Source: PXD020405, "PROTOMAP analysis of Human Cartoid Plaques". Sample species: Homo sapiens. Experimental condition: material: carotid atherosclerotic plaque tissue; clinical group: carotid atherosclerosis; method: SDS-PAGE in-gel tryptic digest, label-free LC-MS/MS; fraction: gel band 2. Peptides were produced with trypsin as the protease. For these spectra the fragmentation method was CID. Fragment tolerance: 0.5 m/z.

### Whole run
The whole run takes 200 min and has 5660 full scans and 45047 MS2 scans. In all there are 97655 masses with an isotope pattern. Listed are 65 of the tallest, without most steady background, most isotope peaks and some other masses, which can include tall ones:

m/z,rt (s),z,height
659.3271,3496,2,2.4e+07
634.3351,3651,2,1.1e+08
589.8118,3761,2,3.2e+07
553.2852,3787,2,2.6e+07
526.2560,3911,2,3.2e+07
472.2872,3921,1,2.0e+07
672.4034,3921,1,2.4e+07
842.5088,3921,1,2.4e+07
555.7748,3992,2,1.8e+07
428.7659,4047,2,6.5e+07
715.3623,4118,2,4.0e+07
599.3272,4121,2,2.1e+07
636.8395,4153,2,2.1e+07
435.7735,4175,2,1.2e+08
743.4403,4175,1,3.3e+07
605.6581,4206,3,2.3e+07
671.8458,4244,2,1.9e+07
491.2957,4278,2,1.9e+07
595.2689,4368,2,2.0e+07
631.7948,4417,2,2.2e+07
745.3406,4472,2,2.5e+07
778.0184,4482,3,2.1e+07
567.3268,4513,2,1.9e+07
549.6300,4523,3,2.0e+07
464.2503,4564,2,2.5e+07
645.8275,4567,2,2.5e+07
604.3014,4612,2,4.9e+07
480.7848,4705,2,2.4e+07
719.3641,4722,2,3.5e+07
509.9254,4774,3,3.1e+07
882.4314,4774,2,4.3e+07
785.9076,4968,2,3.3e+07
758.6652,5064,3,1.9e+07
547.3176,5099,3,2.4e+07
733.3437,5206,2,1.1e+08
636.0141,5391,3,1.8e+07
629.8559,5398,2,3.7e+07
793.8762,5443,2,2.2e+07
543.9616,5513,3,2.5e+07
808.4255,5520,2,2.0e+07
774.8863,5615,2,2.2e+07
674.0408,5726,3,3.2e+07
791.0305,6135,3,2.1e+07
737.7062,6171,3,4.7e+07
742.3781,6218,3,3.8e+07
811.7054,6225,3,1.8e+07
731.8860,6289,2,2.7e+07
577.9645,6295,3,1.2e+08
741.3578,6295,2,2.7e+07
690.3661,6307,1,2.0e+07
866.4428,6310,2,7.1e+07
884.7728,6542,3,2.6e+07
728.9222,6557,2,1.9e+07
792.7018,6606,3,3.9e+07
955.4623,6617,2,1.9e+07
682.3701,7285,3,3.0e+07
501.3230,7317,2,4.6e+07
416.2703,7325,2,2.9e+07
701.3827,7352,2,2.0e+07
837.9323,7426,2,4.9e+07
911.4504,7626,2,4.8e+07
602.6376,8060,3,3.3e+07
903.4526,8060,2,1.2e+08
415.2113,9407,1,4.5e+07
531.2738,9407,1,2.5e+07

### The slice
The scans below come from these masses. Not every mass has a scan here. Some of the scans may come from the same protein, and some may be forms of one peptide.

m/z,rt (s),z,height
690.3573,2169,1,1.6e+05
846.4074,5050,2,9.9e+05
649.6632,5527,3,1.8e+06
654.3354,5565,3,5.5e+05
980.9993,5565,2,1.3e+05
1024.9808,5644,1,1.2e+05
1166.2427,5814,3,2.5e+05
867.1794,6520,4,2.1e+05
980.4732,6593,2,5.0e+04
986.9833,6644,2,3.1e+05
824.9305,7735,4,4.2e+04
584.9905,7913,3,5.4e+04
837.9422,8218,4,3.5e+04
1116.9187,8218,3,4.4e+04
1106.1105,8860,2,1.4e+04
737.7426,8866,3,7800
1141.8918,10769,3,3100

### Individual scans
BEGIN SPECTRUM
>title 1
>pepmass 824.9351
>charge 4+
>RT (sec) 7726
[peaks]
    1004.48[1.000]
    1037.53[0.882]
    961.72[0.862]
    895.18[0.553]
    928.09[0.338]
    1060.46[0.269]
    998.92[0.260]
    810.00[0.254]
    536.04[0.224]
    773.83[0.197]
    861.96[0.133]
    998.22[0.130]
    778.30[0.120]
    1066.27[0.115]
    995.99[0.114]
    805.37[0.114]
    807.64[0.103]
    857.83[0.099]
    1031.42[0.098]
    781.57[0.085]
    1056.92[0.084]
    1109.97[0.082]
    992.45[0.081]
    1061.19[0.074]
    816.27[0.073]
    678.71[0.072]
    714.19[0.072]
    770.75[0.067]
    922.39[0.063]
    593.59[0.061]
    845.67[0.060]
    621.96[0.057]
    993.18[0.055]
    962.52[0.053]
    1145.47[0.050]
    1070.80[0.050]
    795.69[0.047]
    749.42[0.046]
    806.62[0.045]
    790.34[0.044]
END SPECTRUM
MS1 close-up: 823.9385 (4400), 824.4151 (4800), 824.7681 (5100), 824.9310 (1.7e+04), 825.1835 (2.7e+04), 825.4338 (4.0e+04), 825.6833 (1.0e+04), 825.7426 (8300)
Peak annotations: 536.04 (y9++) | 593.59 (y10++ +D) | 621.96 (y11++ +G) | 857.83 (y15++) | 995.99 (y17++ +FE) | 1109.97 (y19++ +VE) | 1066.27 (y29+++) | 1056.92 (b20++)
Candidate: TSVQTVVVGHAVEFEC[Propionamide]LALGDPKPQVTWSK (speculative)

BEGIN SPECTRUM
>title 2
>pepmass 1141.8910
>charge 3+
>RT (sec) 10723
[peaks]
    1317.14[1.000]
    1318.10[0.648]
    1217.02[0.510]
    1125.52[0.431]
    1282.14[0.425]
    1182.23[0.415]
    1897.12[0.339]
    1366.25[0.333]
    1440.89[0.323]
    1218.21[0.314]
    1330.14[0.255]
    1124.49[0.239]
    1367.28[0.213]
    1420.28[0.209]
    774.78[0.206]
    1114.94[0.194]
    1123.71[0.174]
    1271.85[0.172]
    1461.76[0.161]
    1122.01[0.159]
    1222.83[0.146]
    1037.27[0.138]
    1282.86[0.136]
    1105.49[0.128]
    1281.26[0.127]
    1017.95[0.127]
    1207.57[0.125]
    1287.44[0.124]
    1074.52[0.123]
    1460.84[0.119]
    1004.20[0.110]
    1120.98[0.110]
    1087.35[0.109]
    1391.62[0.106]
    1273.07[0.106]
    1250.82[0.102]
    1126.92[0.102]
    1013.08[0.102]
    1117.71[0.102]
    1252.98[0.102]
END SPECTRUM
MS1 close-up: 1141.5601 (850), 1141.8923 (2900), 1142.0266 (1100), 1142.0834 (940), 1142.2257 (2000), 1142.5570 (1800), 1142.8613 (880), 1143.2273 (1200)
Peak annotations: 1124.49 (y20++) | 1217.02 (y22++ +GQ) | 1281.26 (y23++ +E) | 1317.14 (y24++ +A) | 1366.25 (y25++ +V) | 1207.57 (y22-H2O++)
Candidate: IESSSSTVAEGQTLDLSC[Carbamidomethyl]VVAGQAHAQVTWYK picked at isotope +1 (speculative) / IESSSSTVAEGQTLDLSC[Carbamidomethyl]VVAGQAHAQ[Deamidated]VTWYK (speculative) / IESSSSTVAEGQTLDLSC[Carbamidomethyl]VVAGQ[Deamidated]AHAQVTWYK (speculative) / IESSSSTVAEGQ[Deamidated]TLDLSC[Carbamidomethyl]VVAGQAHAQVTWYK (speculative)

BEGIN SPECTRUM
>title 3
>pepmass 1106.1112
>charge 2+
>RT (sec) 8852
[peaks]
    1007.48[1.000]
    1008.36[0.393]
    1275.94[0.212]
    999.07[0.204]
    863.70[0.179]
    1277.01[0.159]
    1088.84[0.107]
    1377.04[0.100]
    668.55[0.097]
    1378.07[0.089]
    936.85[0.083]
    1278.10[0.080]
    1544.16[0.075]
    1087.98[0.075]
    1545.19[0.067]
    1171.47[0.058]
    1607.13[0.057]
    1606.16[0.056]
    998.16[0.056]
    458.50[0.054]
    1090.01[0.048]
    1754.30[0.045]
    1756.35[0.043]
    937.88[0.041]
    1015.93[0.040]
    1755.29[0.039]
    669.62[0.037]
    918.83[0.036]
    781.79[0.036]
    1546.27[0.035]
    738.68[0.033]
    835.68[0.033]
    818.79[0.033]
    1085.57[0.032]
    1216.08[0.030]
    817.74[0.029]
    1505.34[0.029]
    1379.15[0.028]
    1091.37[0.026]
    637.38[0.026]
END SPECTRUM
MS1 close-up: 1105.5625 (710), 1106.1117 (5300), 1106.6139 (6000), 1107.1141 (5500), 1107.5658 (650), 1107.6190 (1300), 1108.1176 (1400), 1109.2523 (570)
Peak annotations: 458.50 (y4) | 668.55 (y6 +PL) | 781.79 (y7 +L) | 1275.94 (y11) | 1377.04 (y12 +T) | 1606.16 (y14 +TQ) | 1007.48 (y17++ +PYF) | 835.68 (b7) | 936.85 (b8 +T) | 1544.16 (b13) | 1754.30 (b15 +PL) | 817.74 (b7-H2O) | 818.79 (b7-NH3) | 918.83 (b8-H2O) | 669.62 (y6 iso1) | 937.88 (b8 iso1) | 1277.01 (y11 iso1) | 1378.07 (y12 iso1) | 1545.19 (b13 iso1) | 1607.13 (y14 iso1) | 1755.29 (b15 iso1)
Candidate: VVPYFTQTPYSFLPLPTIK (firm)

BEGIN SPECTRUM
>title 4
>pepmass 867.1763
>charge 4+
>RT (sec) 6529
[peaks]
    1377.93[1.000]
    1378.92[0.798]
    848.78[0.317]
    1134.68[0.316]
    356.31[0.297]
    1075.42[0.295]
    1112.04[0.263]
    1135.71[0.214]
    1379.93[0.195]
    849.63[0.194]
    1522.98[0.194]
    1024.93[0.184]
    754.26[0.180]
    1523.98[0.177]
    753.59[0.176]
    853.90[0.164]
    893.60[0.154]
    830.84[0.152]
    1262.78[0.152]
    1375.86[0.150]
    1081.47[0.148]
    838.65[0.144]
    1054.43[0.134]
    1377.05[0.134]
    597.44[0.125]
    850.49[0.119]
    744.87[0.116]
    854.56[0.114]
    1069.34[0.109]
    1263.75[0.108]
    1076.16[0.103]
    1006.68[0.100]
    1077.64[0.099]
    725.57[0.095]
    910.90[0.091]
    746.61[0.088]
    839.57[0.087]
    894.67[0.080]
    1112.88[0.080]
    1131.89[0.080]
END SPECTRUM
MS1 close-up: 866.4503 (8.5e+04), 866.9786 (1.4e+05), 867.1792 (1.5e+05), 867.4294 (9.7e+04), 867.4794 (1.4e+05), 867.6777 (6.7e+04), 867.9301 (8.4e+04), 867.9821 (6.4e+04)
Peak annotations: 1006.68 (y8) | 1077.64 (y9 +A) | 910.90 (y16++) | 1024.93 (y18++ +DL) | 1081.47 (y19++ +L) | 1131.89 (y20++ +T) | 1075.42 (b11) | 853.90 (y15++ or y23-H2O+++)
Candidate: IESSSSQVAEGQTLDLNC[Carbamidomethyl]LVAGQ[Deamidated]AHAQVTWHK (tentative) / IESSSSQVAEGQTLDLN[Deamidated]C[Carbamidomethyl]LVAGQAHAQVTWHK (speculative) / IESSSSQVAEGQTLDLNC[Carbamidomethyl]LVAGQAHAQ[Deamidated]VTWHK (speculative)
The site of the modification is ambiguous.

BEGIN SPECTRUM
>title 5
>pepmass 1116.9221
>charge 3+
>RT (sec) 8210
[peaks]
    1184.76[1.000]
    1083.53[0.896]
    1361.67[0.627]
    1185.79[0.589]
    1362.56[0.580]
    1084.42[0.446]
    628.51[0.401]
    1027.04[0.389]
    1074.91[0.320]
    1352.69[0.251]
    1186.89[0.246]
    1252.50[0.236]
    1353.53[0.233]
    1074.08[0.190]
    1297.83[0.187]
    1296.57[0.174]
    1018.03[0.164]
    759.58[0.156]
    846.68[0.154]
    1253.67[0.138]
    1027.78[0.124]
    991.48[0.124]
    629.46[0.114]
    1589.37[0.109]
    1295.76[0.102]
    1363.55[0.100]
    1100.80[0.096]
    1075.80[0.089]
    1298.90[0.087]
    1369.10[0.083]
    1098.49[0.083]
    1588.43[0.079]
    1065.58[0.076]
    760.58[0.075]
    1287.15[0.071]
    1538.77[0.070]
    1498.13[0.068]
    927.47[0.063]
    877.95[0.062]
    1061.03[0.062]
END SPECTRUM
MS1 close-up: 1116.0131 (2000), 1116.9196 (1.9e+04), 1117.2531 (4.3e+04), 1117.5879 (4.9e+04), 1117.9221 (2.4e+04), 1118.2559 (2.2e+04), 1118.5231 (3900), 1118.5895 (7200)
Peak annotations: 628.51 (y5) | 759.58 (y6 +M) | 1184.76 (y10) | 1297.83 (y11 +L) | 877.95 (b17++) | 927.47 (b18++ +V) | 991.48 (b19++ +Q) | 1083.53 (b21++ +AL) | 1252.50 (b24++ +PQI) | 1295.76 (b25++ +S) | 1361.67 (b26++ +M) | 1538.77 (b29++ +PQE) | 846.68 (y7 or y15-NH3++) | 629.46 (y5 iso1) | 760.58 (y6 iso1) | 1185.79 (y10 iso1) | 1298.90 (y11 iso1)
Candidate: C[Propionamide]TATNAAGTTQSHVLLLVQALPQISMPQEVR (speculative)

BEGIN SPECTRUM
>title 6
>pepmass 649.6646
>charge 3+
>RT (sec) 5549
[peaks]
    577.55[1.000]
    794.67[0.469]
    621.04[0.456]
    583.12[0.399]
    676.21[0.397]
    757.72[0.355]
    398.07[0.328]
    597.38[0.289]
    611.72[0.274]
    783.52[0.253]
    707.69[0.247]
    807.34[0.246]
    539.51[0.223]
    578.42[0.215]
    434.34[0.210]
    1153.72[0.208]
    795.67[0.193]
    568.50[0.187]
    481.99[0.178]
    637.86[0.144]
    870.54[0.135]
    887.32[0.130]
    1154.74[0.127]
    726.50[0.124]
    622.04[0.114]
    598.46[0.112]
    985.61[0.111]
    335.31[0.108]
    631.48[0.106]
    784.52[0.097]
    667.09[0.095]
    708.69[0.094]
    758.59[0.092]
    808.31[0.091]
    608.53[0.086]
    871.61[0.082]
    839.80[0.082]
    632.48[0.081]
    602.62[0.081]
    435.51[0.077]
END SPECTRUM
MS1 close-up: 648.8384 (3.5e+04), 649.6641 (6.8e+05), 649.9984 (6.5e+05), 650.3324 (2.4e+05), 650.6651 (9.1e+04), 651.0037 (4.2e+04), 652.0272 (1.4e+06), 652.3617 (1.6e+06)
Peak annotations: 335.31 (y2 +C[Carbamidomethyl]R) | 434.34 (y3 +V) | 597.38 (y4 +Y) | 726.50 (y5 +E) | 783.52 (y6 +G) | 870.54 (y7 +S) | 985.61 (y8 +D) | 1153.72 (y10 +PA) | 577.55 (y10++) | 621.04 (y11++ +S) | 839.80 (y15++) | 608.53 (b5) | 707.69 (b6 +V) | 794.67 (b7 +S) | 398.07 (b7++) | 481.99 (b9++ +PA) | 539.51 (b10++ +D) | 583.12 (b11++ +S) | 611.72 (b12++ +G) | 676.21 (b13++ +E) | 757.72 (b14++ +Y) | 807.34 (b15++ +V) | 887.32 (b16++ +C[Carbamidomethyl]) | 568.50 (y10-H2O++) | 602.62 (b12-H2O++) | 667.09 (b13-H2O++) | 435.51 (y3 iso1) | 598.46 (y4 iso1) | 708.69 (b6 iso1) | 784.52 (y6 iso1) | 795.67 (b7 iso1) | 871.61 (y7 iso1) | 1154.74 (y10 iso1)
Candidate: LRLPQVSPADSGEYVC[Carbamidomethyl]R (firm)

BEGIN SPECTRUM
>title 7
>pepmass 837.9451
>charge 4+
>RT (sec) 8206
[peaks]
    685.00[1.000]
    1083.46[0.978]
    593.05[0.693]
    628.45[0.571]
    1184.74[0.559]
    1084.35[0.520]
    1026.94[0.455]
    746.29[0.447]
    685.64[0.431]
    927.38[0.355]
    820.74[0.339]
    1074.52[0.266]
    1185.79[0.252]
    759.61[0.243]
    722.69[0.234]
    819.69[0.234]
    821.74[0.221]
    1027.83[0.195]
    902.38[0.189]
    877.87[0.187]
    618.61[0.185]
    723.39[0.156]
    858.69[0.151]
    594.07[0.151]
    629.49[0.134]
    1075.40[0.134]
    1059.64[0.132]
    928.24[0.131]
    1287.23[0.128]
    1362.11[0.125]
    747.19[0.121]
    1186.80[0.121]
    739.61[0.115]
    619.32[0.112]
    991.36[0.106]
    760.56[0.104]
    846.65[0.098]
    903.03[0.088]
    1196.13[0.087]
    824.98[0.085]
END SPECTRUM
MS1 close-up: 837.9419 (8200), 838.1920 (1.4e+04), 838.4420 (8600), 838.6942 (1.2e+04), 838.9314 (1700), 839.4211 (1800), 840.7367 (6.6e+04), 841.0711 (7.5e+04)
Peak annotations: 628.45 (y5) | 759.61 (y6 +M) | 846.65 (y7 +S) | 1184.74 (y10 +PQI) | 593.05 (y10++) | 685.00 (y12++ +AL) | 820.74 (b16++) | 877.87 (b17++ +L) | 927.38 (b18++ +V) | 991.36 (b19++ +Q) | 1026.94 (b20++ +A) | 1083.46 (b21++ +L) | 629.49 (y5 iso1) | 760.56 (y6 iso1) | 1185.79 (y10 iso1)
Candidate: C[Propionamide]TATNAAGTTQSHVLLLVQALPQISMPQEVR (speculative)

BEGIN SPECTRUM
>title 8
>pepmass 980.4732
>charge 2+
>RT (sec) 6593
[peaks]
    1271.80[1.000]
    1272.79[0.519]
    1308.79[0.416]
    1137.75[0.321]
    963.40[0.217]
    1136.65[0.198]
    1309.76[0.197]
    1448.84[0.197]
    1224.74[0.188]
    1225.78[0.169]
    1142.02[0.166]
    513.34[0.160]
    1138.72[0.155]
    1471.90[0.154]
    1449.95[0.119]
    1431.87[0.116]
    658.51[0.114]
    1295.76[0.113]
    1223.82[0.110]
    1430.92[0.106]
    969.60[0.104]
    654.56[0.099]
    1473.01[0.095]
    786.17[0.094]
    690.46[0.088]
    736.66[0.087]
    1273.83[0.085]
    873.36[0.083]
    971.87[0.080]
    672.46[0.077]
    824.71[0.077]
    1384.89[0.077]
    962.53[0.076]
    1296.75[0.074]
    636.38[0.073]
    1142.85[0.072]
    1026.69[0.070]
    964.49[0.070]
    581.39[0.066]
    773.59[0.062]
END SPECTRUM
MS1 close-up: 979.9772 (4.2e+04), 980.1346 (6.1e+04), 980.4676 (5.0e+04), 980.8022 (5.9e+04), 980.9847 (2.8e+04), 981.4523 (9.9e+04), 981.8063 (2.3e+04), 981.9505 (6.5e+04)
Peak annotations: no assignments
Candidate: no reliable match

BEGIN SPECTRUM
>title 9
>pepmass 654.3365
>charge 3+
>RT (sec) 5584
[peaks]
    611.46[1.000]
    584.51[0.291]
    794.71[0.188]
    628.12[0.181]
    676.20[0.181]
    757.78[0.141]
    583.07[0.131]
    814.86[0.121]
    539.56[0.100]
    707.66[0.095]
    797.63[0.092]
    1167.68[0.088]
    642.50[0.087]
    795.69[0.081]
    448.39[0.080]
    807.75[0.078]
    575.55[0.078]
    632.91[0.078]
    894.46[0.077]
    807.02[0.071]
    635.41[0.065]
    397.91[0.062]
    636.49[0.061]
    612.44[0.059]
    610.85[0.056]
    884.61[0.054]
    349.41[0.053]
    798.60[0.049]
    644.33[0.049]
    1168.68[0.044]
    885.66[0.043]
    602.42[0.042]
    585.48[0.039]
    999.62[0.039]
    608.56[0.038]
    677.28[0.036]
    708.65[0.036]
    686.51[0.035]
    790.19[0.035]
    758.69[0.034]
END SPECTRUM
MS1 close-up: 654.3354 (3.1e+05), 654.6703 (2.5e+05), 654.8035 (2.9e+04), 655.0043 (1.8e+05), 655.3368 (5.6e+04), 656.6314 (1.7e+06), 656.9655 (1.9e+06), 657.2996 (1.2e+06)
Against scan 6, this peptide measures about 14.02 Da heavier. The peaks in common include scan 6's b6, b7, b7++, b10++, b11++, b13++, b14++ and b15++. Moved by the same mass: that scan's y2 to 349.41, y3 to 448.39, y4 to 611.46, y6 to 797.63, y7 to 884.61.
Peak annotations: 349.41 (y2 +C[Carbamidomethyl]R[Methyl]) | 448.39 (y3 +V) | 611.46 (y4 +Y) | 797.63 (y6 +GE) | 884.61 (y7 +S) | 999.62 (y8 +D) | 1167.68 (y10 +PA) | 584.51 (y10++) | 628.12 (y11++ +S) | 790.19 (y14++ +PQV) | 608.56 (b5) | 707.66 (b6 +V) | 794.71 (b7 +S) | 397.91 (b7++) | 539.56 (b10++ +PAD) | 583.07 (b11++ +S) | 676.20 (b13++ +GE) | 757.78 (b14++ +Y) | 807.02 (b15++ +V) | 612.44 (y4 iso1) | 708.65 (b6 iso1) | 795.69 (b7 iso1) | 798.60 (y6 iso1) | 1168.68 (y10 iso1)
Candidate: LRLPQVSPADSGEYVC[Carbamidomethyl]R[Methyl] (good)

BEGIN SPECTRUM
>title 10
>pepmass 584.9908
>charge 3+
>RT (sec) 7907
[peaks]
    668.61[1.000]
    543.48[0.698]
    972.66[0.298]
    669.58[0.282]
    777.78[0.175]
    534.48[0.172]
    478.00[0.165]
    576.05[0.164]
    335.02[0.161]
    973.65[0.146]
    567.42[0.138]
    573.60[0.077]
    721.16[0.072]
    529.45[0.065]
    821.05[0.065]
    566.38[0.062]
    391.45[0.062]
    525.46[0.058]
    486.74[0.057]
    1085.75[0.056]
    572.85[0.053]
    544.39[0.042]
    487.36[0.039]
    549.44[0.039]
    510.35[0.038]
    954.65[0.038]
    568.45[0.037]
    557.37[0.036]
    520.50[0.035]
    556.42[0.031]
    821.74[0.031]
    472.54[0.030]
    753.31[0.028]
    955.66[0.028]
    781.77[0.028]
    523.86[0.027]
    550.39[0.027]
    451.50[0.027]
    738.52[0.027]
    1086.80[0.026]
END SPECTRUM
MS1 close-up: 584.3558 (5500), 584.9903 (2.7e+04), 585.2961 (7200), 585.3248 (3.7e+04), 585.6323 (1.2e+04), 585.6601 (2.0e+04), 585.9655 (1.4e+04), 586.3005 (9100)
Relative to scan 3, the neutral mass is about 458.26 Da lighter. Recurring here: that scan's y6 and y7. Shifted by that mass: scan 3's b13 to 1085.75 (b9 here).
Peak annotations: 668.61 (y6) | 335.02 (y6++) | 781.77 (y7 +L) | 391.45 (y7++) | 753.31 (y13++) | 738.52 (b6) | 972.66 (b8 +SF) | 1085.75 (b9 +L) | 543.48 (b9++) | 557.37 (b5-H2O) | 954.65 (b8-H2O) | 478.00 (b8-H2O++) | 534.48 (b9-H2O++) | 669.58 (y6 iso1) | 955.66 (b8-H2O iso1) | 973.65 (b8 iso1) | 1086.80 (b9 iso1)
Candidate: FTQTPYSFLPLPTIK (fair)

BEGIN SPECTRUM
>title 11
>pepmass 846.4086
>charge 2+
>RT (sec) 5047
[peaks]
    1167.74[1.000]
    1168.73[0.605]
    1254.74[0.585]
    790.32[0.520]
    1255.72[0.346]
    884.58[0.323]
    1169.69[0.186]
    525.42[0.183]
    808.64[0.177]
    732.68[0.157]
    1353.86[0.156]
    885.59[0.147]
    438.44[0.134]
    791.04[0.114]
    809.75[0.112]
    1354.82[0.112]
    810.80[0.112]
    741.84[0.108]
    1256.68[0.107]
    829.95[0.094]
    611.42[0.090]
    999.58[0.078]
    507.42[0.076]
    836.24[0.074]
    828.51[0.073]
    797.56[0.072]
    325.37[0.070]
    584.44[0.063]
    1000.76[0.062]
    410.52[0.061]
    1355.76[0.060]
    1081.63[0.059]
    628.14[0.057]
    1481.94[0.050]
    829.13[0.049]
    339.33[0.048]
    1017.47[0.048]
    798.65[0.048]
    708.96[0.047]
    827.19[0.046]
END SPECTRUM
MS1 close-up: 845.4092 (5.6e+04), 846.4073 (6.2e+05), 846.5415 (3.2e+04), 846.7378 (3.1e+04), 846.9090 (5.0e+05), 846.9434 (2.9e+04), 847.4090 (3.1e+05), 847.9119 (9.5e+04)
Against scan 9, the neutral mass is about 269.19 Da lighter. Shared peaks include that scan's y4, y6, y7, y8, y10, y10++, y11++ and y14++. Moved by the same mass: that scan's b5 to 339.33 (b3 here), b6 to 438.44 (b4 here), b7 to 525.42 (b5 here).
Peak annotations: 611.42 (y4) | 797.56 (y6 +GE) | 884.58 (y7 +S) | 999.58 (y8 +D) | 1167.74 (y10 +PA) | 584.44 (y10++) | 1254.74 (y11 +S) | 628.14 (y11++) | 1353.86 (y12 +V) | 1481.94 (y13 +Q) | 790.32 (y14++ +P) | 339.33 (b3 +LPQ) | 438.44 (b4 +V) | 525.42 (b5 +S) | 808.64 (b8 +PAD) | 1081.63 (b11 +SGE) | 732.68 (y13-H2O++) | 507.42 (b5-H2O) | 410.52 (a4) | 798.65 (y6 iso1) | 809.75 (b8 iso1) | 885.59 (y7 iso1) | 1000.76 (y8 iso1) | 1168.73 (y10 iso1) | 1255.72 (y11 iso1) | 1354.82 (y12 iso1)
Candidate: LPQVSPADSGEYVC[Propionamide]R (fair)

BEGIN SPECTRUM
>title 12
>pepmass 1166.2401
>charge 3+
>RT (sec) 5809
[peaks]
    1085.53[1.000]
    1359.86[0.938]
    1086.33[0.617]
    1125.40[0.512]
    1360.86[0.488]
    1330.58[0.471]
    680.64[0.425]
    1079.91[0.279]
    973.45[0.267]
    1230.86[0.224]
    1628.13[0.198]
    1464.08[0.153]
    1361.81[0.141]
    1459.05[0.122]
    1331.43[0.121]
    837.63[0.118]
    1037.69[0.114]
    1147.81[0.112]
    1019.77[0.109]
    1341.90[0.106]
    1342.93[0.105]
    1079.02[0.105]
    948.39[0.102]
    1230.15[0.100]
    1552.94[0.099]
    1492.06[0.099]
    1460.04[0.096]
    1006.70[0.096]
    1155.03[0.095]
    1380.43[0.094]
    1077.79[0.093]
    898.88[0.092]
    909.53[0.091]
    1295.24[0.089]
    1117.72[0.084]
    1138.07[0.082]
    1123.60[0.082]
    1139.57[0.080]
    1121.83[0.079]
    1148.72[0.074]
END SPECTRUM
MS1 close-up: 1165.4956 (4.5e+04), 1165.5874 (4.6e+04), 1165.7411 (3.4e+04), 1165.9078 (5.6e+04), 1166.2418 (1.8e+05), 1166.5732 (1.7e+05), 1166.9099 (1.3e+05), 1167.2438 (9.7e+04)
Peak annotations: 1006.70 (y8) | 1077.79 (y9 +A) | 1359.86 (y12 +PGQ) | 680.64 (y12++) | 1459.05 (y13 +V) | 1230.86 (y22++) | 1295.24 (y23++ +E) | 1330.58 (y24++ +A) | 1380.43 (y25++ +V) | 1628.13 (y30++) | 837.63 (b8) | 1037.69 (b10 +AE) | 1464.08 (b28++) | 1360.86 (y12 iso1) | 1460.04 (y13 iso1)
Candidate: IEPSSSHVAEGQTLDLN[Deamidated]C[Carbamidomethyl]VVPGQAHAQVTWHK (tentative) / IEPSSSHVAEGQTLDLNC[Carbamidomethyl]VVPGQ[Deamidated]AHAQVTWHK (speculative) / IEPSSSHVAEGQTLDLNC[Carbamidomethyl]VVPGQAHAQ[Deamidated]VTWHK (speculative)
The site of the modification is ambiguous.

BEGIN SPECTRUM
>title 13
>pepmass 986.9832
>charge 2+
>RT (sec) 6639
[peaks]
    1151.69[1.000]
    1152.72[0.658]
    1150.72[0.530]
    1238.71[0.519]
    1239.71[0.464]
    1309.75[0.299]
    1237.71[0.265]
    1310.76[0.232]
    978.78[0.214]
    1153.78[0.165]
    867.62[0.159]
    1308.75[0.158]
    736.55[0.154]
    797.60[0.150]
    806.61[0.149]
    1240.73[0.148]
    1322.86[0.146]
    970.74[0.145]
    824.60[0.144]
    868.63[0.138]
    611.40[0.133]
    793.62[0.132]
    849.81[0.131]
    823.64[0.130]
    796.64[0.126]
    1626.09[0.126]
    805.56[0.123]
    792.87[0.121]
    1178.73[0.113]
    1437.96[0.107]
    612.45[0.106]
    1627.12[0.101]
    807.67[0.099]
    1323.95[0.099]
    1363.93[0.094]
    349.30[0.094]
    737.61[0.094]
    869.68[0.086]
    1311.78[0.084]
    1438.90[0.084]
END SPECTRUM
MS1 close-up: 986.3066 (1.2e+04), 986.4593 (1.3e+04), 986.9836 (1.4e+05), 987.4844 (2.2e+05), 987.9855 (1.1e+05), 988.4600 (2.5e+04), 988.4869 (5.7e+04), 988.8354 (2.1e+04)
Peak annotations: 349.30 (y2 +C[Carbamidomethyl]R[Methyl]) | 611.40 (y4 +YV) | 796.64 (y6 +GQ) | 867.62 (y7 +A) | 1150.72 (y10 +PAD) | 1237.71 (y11 +S) | 1308.75 (y12 +A) | 736.55 (b6) | 823.64 (b7 +S) | 805.56 (b7-H2O) | 806.61 (b7-NH3) | 737.61 (b6 iso1) | 807.67 (b7-NH3 iso1)
Candidate: LYIFQASPADAGQYVC[Carbamidomethyl]R[Methyl] (tentative)

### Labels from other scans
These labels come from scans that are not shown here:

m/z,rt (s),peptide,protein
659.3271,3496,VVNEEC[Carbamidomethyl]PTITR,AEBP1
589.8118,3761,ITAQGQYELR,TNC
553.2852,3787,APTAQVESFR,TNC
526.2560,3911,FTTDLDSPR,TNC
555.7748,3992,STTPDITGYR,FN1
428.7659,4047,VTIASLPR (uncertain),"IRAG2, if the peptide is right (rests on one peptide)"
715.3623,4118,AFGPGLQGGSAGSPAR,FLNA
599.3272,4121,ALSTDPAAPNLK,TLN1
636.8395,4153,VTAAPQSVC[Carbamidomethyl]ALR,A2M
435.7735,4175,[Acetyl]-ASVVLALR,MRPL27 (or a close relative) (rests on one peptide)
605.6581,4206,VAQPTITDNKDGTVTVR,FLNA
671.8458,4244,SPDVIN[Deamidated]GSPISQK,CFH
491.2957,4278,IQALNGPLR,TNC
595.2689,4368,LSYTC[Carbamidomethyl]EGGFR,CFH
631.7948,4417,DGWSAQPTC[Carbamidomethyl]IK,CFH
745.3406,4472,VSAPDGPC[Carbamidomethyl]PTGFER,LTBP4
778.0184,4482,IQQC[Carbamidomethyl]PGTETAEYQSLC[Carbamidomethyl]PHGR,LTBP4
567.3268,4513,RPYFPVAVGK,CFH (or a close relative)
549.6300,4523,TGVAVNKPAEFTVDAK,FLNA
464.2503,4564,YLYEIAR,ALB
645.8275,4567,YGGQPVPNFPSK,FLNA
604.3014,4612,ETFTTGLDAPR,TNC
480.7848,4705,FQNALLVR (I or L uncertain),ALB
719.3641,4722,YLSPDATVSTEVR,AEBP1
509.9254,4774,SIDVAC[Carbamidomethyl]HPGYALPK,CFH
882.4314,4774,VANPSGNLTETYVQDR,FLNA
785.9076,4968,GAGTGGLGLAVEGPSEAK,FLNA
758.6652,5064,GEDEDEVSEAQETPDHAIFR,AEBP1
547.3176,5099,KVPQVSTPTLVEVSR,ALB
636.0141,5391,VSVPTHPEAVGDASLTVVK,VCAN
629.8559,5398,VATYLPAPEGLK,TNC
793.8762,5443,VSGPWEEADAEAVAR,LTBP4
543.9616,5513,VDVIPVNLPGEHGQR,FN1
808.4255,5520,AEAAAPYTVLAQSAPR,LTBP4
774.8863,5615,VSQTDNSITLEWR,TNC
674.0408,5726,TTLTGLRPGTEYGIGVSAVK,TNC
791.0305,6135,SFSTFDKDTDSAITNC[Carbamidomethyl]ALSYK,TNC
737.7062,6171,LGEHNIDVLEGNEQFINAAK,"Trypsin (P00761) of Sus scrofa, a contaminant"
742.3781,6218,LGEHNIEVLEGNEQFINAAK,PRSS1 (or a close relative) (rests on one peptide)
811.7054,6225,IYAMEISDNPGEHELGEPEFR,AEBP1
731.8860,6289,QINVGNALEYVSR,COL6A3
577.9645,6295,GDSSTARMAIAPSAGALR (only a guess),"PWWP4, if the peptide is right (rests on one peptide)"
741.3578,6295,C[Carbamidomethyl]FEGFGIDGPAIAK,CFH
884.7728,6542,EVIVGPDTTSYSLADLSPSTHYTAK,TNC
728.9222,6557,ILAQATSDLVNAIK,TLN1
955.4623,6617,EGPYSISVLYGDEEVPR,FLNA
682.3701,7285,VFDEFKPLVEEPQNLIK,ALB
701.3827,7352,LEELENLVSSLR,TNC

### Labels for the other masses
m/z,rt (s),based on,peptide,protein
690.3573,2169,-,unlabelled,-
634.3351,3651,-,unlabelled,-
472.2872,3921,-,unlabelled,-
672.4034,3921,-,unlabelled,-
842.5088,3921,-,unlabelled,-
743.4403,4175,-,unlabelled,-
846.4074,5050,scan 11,LPQVSPADSGEYVC[Propionamide]R (uncertain),"HSPG2, if the peptide is right"
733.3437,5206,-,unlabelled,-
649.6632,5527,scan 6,LRLPQVSPADSGEYVC[Carbamidomethyl]R,HSPG2
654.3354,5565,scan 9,LRLPQVSPADSGEYVC[Carbamidomethyl]R[Methyl],HSPG2
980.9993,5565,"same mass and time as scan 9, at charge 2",LRLPQVSPADSGEYVC[Carbamidomethyl]R[Methyl],HSPG2
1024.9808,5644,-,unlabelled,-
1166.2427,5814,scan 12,IEPSSSHVAEGQTLDLN[Deamidated]C[Carbamidomethyl]VVPGQAHAQVTWHK (uncertain),"HSPG2, if the peptide is right"
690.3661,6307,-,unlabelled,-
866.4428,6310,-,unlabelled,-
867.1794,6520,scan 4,IESSSSQVAEGQTLDLNC[Carbamidomethyl]LVAGQ[Deamidated]AHAQVTWHK (only a guess),"HSPG2, if the peptide is right"
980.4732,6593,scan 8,unlabelled,-
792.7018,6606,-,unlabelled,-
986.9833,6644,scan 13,LYIFQASPADAGQYVC[Carbamidomethyl]R[Methyl] (only a guess),"HSPG2, if the peptide is right"
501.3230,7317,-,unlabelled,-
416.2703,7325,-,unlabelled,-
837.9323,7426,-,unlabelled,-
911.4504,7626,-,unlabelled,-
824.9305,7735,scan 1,TSVQTVVVGHAVEFEC[Propionamide]LALGDPKPQVTWSK (only a guess),"HSPG2, if the peptide is right"
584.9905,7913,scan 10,FTQTPYSFLPLPTIK (uncertain),"HSPG2, if the peptide is right"
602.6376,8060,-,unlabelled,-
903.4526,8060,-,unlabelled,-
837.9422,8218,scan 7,C[Propionamide]TATNAAGTTQSHVLLLVQALPQISMPQEVR (only a guess),"HSPG2, if the peptide is right"
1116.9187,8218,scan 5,C[Propionamide]TATNAAGTTQSHVLLLVQALPQISMPQEVR (only a guess),"HSPG2, if the peptide is right"
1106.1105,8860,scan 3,VVPYFTQTPYSFLPLPTIK,HSPG2
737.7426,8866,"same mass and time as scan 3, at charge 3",VVPYFTQTPYSFLPLPTIK,HSPG2
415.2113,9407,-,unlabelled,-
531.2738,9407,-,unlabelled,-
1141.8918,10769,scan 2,IESSSSTVAEGQTLDLSC[Carbamidomethyl]VVAGQAHAQVTWYK picked at isotope +1 (only a guess),"HSPG2, if the peptide is right"

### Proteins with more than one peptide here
- Scans 3, 6 and 9: 2 peptides of Basement membrane-specific heparan sulfate proteoglycan core protein (HSPG2, P98160). These scans cover residues 2102-2118 and 3662-3680 of its 4391 residues. Scans 1, 2, 4, 5, 7, 10, 11, 12 and 13 may belong here too.